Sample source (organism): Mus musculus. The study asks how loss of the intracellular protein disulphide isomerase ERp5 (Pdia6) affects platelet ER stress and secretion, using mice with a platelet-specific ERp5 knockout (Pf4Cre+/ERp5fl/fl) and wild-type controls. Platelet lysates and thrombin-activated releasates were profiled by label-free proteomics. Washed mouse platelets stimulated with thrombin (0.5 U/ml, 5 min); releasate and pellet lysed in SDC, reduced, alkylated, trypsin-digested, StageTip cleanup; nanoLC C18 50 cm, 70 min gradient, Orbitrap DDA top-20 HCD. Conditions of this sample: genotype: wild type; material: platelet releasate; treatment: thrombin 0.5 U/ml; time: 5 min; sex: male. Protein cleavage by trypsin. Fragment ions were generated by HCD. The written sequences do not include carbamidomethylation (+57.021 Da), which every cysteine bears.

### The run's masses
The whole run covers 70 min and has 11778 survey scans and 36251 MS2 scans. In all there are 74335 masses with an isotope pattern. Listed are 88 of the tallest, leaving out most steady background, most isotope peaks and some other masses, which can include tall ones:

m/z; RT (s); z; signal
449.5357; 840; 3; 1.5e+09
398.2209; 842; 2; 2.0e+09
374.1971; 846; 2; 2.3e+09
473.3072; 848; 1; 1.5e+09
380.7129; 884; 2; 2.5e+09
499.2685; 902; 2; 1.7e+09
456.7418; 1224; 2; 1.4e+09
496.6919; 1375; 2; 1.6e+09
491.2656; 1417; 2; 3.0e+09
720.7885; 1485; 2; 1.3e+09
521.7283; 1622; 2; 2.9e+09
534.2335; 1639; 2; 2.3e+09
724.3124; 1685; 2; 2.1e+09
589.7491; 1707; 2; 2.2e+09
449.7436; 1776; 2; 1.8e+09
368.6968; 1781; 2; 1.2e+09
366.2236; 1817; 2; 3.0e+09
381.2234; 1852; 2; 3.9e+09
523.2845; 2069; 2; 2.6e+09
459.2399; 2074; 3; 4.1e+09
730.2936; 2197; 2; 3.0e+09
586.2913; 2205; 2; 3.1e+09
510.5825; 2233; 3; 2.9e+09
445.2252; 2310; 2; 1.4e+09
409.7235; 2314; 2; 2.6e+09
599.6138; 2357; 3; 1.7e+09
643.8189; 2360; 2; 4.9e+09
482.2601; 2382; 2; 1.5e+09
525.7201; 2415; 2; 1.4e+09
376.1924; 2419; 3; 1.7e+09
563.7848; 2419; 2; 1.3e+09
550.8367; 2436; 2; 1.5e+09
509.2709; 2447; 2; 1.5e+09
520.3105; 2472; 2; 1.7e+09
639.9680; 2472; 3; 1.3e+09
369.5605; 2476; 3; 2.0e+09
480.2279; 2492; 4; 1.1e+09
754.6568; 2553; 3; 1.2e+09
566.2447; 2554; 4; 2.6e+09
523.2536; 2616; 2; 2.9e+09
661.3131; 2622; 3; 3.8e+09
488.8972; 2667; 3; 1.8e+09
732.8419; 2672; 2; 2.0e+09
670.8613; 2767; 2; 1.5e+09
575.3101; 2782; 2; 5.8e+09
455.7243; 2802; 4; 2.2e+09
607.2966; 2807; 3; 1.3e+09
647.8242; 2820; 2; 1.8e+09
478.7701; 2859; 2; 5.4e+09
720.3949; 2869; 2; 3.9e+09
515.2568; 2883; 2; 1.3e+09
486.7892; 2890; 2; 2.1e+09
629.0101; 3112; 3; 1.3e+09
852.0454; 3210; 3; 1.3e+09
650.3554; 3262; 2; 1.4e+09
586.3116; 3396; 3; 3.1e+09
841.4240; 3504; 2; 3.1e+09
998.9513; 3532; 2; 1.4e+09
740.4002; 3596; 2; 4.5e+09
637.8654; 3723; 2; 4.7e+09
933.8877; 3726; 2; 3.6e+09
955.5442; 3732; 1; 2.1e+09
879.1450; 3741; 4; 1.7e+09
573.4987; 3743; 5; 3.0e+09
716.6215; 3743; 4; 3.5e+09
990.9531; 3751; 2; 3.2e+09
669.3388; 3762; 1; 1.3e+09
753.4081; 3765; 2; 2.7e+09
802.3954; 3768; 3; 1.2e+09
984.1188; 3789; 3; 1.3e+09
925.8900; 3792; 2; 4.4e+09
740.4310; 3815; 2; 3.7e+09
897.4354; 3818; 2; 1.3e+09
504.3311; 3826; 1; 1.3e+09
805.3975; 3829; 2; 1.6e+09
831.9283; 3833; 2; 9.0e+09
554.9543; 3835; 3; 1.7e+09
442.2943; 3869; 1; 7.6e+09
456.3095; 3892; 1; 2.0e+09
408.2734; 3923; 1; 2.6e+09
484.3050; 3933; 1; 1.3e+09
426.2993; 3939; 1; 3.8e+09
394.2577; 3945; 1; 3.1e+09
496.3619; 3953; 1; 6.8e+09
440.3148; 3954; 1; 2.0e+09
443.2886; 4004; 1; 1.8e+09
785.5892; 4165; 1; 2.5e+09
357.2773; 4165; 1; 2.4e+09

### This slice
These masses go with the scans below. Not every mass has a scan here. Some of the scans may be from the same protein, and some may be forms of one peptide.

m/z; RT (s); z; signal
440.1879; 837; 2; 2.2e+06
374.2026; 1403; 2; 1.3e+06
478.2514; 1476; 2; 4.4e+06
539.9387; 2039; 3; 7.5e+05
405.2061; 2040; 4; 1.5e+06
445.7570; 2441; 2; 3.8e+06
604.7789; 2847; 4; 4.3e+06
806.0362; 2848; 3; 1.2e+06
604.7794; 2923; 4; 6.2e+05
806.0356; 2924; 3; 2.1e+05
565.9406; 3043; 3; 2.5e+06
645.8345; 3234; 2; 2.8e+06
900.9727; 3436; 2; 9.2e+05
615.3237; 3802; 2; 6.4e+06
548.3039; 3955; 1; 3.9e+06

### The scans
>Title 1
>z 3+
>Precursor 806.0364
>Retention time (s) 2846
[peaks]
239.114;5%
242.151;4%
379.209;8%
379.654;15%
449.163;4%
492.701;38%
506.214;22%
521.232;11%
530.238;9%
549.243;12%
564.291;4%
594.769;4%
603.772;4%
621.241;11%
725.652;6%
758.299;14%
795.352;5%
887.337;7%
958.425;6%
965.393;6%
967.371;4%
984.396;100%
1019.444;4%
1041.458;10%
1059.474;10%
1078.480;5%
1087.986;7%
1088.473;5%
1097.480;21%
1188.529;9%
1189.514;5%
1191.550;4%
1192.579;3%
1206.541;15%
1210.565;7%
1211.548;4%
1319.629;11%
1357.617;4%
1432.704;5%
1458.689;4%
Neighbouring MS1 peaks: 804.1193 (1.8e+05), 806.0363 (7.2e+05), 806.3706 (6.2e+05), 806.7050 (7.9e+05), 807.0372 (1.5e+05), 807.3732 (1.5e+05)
Peak assignments: 506.21 [y4]; 621.24 [y5 +D]; 758.30 [y6 +H]; 379.65 [y6²⁺]; 887.34 [y7 +E]; 984.40 [y8 +P]; 492.70 [y8²⁺]; 1097.48 [y9 +L]; 549.24 [y9²⁺]; 1210.57 [y10 +I]; 1357.62 [y11 +F]; 1458.69 [y12 +T]; 1019.44 [y17²⁺]; 1087.99 [y18²⁺ +H]; 725.65 [y18³⁺]; 242.15 [b2 +IQ]; 379.21 [b3 +H]; 564.29 [b5 +GQ]; 795.35 [b7 +CA]; 958.43 [b8 +Y]; 1059.47 [b9 +T]; 530.24 [b9²⁺]; 1206.54 [b10 +F]; 603.77 [b10²⁺]; 1319.63 [b11 +I]; 1432.70 [b12 +L]; 967.37 [y8-NH3]; 521.23 [b9-H2O²⁺]; 1188.53 [b10-H2O]; 1189.51 [b10-NH3]; 594.77 [b10-H2O²⁺]
Candidate peptides:
1) IQHGQCAYTFILPEHDGNCR, firm, 99%
Protein: Angiopoietin-1 (Angpt1, O08538)

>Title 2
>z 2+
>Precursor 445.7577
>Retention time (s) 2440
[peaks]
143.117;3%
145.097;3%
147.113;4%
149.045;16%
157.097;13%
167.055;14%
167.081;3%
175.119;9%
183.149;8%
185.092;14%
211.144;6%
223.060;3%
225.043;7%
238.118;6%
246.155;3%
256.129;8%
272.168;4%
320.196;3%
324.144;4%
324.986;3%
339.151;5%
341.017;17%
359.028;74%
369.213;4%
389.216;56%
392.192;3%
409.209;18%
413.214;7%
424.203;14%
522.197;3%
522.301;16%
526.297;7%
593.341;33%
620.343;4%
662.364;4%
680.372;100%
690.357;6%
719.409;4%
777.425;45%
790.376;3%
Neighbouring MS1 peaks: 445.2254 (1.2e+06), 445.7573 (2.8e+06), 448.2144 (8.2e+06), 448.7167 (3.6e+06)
Peak assignments: 175.12 [y1 +R]; 246.16 [y2 +A]; 522.30 [y4 +LY]; 593.34 [y5 +A]; 680.37 [y6 +S]; 777.43 [y7 +P]; 389.22 [y7²⁺]; 211.14 [b2 +IP]; 369.21 [b4 +SA]; 392.19 [y3-NH3]; 662.36 [y6-H2O]; 183.15 [a2]; 157.10 [int PS-CO]; 167.08 [int PS-H2O]; 185.09 [int PS]; 238.12 [int PSA-H2O]; 256.13 [int PSA]
Candidate peptides:
1) IPSALYAR, firm, 99%
Protein: Polyunsaturated fatty acid lipoxygenase ALOX12 (Alox12, P39655)

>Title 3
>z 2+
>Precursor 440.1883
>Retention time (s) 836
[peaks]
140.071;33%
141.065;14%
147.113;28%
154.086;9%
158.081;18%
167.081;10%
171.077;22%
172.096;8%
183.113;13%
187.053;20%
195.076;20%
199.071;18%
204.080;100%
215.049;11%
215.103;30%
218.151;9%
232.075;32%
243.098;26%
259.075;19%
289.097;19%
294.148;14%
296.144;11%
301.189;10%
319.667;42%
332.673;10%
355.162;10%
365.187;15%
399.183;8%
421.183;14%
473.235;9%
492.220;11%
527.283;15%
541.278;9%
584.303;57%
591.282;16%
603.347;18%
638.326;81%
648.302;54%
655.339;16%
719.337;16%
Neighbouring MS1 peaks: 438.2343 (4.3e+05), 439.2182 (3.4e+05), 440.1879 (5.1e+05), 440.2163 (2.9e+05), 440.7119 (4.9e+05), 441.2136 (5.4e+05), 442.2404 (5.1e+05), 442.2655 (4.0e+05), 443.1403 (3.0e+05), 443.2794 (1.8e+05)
Peak assignments: 147.11 [y1 +K]; 294.15 [y2 +M(+15.99)]; 365.19 [y3 +A]; 591.28 [y5 +PE]; 296.14 [y5²⁺]; 648.30 [y6 +G]; 719.34 [y7 +A]; 232.08 [b2 +CA]; 289.10 [b3 +G]; 301.19 [y3-CH4SO]; 527.28 [y5-CH4SO]; 584.30 [y6-CH4SO]; 655.34 [y7-CH4SO]; 204.08 [a2]; 355.16 [int AGPE]
Candidate peptides:
1) CAGPEAM(+15.99)K, firm, 99%
Protein: Leucine-rich HEV glycoprotein (Lrg1, Q91XL1)

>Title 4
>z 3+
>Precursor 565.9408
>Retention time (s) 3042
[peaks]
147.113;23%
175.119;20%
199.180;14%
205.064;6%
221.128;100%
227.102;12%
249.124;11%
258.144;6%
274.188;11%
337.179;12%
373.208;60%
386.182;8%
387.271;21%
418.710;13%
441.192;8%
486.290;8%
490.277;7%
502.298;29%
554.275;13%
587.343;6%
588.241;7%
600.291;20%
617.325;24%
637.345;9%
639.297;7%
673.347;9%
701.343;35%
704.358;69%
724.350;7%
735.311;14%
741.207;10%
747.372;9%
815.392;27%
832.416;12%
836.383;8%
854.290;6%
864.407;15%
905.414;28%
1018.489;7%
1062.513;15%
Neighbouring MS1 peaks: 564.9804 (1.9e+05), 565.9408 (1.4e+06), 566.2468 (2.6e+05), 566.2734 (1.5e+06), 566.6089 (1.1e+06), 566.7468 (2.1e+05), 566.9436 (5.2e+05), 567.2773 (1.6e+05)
Peak assignments: 175.12 [y1 +R]; 274.19 [y2 +V]; 387.27 [y3 +I]; 502.30 [y4 +D]; 617.33 [y5 +D]; 704.36 [y6 +S]; 832.42 [y7 +Q]; 205.06 [b2 +GM(+15.99)]; 441.19 [b4 +VH]; 554.28 [b5 +L]; 701.34 [b6 +F]; 864.41 [b7 +Y]; 815.39 [y7-NH3]; 490.28 [b5-CH4SO]; 637.35 [b6-CH4SO]; 673.35 [a6]
Candidate peptides:
1) GM(+15.99)VHLFYQSDDIVR, firm, 99%
Protein: Polyunsaturated fatty acid lipoxygenase ALOX12 (Alox12, P39655)

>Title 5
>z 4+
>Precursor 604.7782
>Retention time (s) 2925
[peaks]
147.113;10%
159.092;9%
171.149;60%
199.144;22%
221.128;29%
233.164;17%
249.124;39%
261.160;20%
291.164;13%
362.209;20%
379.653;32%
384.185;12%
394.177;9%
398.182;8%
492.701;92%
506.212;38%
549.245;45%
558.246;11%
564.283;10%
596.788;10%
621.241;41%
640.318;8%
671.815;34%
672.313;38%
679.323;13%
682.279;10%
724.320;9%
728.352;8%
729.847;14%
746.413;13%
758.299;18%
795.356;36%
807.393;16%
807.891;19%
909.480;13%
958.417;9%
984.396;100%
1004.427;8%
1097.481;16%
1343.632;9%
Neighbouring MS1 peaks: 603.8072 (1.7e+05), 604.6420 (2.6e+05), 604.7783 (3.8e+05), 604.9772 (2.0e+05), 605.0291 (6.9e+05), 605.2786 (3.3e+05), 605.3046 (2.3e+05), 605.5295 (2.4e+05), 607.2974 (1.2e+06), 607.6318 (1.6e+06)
The same neutral mass as scan 1, in a different charge state. The peaks in common include that scan's y4, y5, y6, y6²⁺, y8, y8²⁺, y9 and y9²⁺.
Peak assignments: 506.21 [y4]; 621.24 [y5 +D]; 758.30 [y6 +H]; 379.65 [y6²⁺]; 984.40 [y8 +PE]; 492.70 [y8²⁺]; 1097.48 [y9 +L]; 549.25 [y9²⁺]; 679.32 [y11²⁺ +FI]; 729.85 [y12²⁺ +T]; 564.28 [b5]; 724.32 [b6 +C]; 795.36 [b7 +A]; 398.18 [b7²⁺]; 958.42 [b8 +Y]; 596.79 [y10-H2O²⁺]; 221.13 [int TF-CO]; 233.16 [int FI-CO]; 249.12 [int TF]; 261.16 [int FI]; 362.21 [int TFI]
Candidate peptides:
1) IQHGQCAYTFILPEHDGNCR, firm, 99%
Protein: Angiopoietin-1 (Angpt1, O08538)

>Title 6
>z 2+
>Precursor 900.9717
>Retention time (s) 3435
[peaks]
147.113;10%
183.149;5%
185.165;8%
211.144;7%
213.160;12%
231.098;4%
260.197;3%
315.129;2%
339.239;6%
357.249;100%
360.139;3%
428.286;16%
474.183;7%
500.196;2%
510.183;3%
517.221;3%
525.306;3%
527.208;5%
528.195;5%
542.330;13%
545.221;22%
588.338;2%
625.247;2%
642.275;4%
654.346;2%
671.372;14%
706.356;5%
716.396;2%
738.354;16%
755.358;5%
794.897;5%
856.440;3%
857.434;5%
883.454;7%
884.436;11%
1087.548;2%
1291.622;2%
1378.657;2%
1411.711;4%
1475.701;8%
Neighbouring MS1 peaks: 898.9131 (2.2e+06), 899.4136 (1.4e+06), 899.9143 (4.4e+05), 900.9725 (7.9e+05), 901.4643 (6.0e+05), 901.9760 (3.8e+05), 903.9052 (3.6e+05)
Peak assignments: 147.11 [y1 +K]; 588.34 [y5]; 716.40 [y6 +Q]; 1087.55 [y9 +EEL]; 1291.62 [y11 +GM(+15.99)]; 1378.66 [y12 +S]; 1475.70 [y13 +P]; 738.35 [y13²⁺]; 794.90 [y14²⁺ +L]; 213.16 [b2 +LV]; 1411.71 [y13-CH4SO]; 706.36 [y13-CH4SO²⁺]; 185.17 [a2]
Candidate peptides:
1) LVLPSGM(+15.99)EELQAQLEK, firm, 98%
Protein: Polyunsaturated fatty acid lipoxygenase ALOX12 (Alox12, P39655)

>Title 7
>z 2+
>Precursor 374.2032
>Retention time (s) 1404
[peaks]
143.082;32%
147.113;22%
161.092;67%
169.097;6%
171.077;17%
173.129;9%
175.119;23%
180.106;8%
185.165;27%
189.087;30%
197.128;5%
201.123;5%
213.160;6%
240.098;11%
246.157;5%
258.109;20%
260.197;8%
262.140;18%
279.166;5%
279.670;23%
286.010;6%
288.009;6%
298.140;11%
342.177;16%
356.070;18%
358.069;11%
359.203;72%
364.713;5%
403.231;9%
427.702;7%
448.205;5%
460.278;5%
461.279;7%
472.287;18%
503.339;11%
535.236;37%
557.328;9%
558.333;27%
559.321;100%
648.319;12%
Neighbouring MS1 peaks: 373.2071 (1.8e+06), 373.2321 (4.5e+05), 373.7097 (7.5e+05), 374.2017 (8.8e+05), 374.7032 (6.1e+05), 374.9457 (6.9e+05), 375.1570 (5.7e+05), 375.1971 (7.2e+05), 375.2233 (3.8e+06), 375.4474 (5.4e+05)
Peak assignments: 175.12 [y1 +R]; 359.20 [y3 +PS]; 472.29 [y4 +L]; 559.32 [y5 +S]; 189.09 [b2 +ST]; 342.18 [y3-NH3]; 171.08 [b2-H2O]; 258.11 [b3-H2O]; 161.09 [a2]; 173.13 [int SL-CO]; 201.12 [int SL]
Candidate peptides:
1) STSLPSR, good, 90%
Protein: Polyunsaturated fatty acid lipoxygenase ALOX12 (Alox12, P39655)

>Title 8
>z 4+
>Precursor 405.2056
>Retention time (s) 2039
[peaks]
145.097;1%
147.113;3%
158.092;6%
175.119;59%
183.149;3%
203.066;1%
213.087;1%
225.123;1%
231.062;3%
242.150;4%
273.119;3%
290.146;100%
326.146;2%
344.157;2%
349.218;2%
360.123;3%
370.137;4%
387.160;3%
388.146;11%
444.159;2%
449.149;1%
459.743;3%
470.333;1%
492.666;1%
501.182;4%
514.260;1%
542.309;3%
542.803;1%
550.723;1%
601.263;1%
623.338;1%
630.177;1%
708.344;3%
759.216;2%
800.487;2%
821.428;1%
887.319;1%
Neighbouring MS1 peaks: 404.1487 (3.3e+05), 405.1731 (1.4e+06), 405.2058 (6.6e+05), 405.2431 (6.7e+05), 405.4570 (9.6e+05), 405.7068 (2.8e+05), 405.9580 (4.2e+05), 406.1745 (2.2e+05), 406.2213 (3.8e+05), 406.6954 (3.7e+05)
Peak assignments: 147.11 [y1 +K]; 514.26 [y4 +HTE]; 708.34 [y6 +GH]; 821.43 [y7 +L]; 459.74 [y8²⁺ +P]; 242.15 [b2 +LQ]; 601.26 [b5 +PDM(+15.99)]; 225.12 [b2-NH3]
Candidate peptides:
1) LQPDM(+15.99)VPLGHHTEK, good, 90%
Protein: Polyunsaturated fatty acid lipoxygenase ALOX12 (Alox12, P39655)

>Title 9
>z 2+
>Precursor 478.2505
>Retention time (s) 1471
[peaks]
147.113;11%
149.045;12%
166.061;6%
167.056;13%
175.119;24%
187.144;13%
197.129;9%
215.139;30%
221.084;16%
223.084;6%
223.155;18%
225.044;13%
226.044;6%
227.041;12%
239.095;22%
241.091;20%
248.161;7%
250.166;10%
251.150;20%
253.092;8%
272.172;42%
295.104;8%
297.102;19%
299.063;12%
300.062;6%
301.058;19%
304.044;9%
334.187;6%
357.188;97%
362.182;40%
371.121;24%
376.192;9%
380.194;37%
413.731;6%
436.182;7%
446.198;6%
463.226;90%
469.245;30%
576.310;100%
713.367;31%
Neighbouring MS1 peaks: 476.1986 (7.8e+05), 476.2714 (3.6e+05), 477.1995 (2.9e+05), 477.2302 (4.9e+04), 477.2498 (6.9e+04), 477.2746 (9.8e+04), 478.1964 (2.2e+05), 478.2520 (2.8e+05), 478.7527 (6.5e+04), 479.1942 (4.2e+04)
Peak assignments: 175.12 [y1 +R]; 376.19 [y3 +SN]; 463.23 [y4 +S]; 576.31 [y5 +L]; 713.37 [y6 +H]; 357.19 [y6²⁺]; 413.73 [y7²⁺ +L]; 380.19 [b3 +ELH]; 446.20 [y4-NH3]; 362.18 [b3-H2O]; 215.14 [a2]; 469.25 [precursor-H2O²⁺]; 223.16 [int LH-CO]; 251.15 [int LH]
Candidate peptides:
1) ELHLSSNR, firm, 99%
Protein: Leucine-rich HEV glycoprotein (Lrg1, Q91XL1)

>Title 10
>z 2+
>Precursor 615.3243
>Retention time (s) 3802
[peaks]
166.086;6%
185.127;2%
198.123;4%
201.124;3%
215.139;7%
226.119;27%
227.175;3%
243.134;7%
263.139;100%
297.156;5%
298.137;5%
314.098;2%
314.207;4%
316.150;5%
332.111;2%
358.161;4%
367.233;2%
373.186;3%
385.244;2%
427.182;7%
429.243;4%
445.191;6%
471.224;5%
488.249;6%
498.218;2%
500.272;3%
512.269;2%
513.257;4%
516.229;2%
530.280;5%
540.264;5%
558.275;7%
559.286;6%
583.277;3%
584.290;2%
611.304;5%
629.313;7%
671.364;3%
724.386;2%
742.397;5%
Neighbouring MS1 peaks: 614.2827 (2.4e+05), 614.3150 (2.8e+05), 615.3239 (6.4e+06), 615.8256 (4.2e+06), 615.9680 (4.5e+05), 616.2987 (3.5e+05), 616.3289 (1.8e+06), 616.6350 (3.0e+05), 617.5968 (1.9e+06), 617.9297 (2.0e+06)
Peak assignments: 166.09 [y1 +F]; 263.14 [y2 +P]; 488.25 [y4 +PQ]; 559.29 [y5 +A]; 243.13 [b2 +LE]; 358.16 [b3 +D]; 445.19 [b4 +S]; 558.28 [b5 +L]; 671.36 [b6 +L]; 742.40 [b7 +A]; 373.19 [y3-H2O]; 471.22 [y4-NH3]; 427.18 [b4-H2O]; 540.26 [b5-H2O]; 724.39 [b7-H2O]; 215.14 [a2]; 530.28 [a5]; 185.13 [int LA]; 198.12 [int PQ-CO]; 201.12 [int SL]; 226.12 [int PQ]; 227.18 [int LL]; 297.16 [int APQ]; 298.14 [int DSL-H2O]; 314.10 [int EDS-H2O]; 314.21 [int SLL]; 316.15 [int DSL]; 332.11 [int EDS]; 385.24 [int SLLA]
Candidate peptides:
1) LEDSLLAPQPF, firm, 99%
Protein: Leucine-rich HEV glycoprotein (Lrg1, Q91XL1)

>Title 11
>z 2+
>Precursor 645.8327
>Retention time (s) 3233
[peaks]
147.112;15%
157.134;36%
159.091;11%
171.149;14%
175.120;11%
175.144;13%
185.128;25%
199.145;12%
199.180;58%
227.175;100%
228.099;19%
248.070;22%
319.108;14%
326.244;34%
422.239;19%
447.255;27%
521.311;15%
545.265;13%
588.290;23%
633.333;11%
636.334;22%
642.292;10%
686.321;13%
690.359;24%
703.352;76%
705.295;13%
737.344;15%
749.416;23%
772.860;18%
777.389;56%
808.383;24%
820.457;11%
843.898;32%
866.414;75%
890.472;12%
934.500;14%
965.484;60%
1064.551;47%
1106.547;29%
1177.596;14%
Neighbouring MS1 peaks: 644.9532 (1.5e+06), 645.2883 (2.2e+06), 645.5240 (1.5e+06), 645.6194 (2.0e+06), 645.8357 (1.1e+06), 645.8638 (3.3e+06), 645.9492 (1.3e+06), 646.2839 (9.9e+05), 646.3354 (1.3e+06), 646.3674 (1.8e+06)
Peak assignments: 147.11 [y1 +K]; 422.24 [y3 +FQ]; 521.31 [y4 +V]; 636.33 [y5 +D]; 749.42 [y6 +L]; 820.46 [y7 +A]; 934.50 [y8 +N]; 1106.55 [y10 +GD]; 1177.60 [y11 +A]; 185.13 [b2 +LA]; 545.27 [y10-NH3²⁺]; 157.13 [a2]
Candidate peptides:
1) LAGDNALDVFQK, good, 90%
Protein: Polyunsaturated fatty acid lipoxygenase ALOX12 (Alox12, P39655)

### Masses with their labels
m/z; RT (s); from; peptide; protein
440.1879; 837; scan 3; CAGPEAM(+15.99)K; Lrg1
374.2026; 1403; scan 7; STSLPSR; Alox12
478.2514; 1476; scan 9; ELHLSSNR; Lrg1
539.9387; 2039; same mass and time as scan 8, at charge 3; LQPDM(+15.99)VPLGHHTEK; Alox12
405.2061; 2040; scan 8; LQPDM(+15.99)VPLGHHTEK; Alox12
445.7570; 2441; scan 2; IPSALYAR; Alox12
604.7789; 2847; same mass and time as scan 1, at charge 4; IQHGQCAYTFILPEHDGNCR; Angpt1
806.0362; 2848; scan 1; IQHGQCAYTFILPEHDGNCR; Angpt1
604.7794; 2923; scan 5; IQHGQCAYTFILPEHDGNCR; Angpt1
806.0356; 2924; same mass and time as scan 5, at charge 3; IQHGQCAYTFILPEHDGNCR; Angpt1
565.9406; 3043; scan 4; GM(+15.99)VHLFYQSDDIVR; Alox12
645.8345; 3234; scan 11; LAGDNALDVFQK; Alox12
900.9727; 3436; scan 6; LVLPSGM(+15.99)EELQAQLEK; Alox12
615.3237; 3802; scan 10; LEDSLLAPQPF; Lrg1
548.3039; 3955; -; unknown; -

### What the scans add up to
- Scans 2, 4, 6, 7, 8 and 11: 6 peptides of Polyunsaturated fatty acid lipoxygenase ALOX12 (Alox12, P39655). These scans cover residues 115-126, 244-266, 455-462, 477-490 and 600-613 of its 663 residues.
- Scans 3, 9 and 10: 3 peptides of Leucine-rich HEV glycoprotein (Lrg1, Q91XL1). These scans cover residues 89-96, 220-230 and 322-329 of its 342 residues.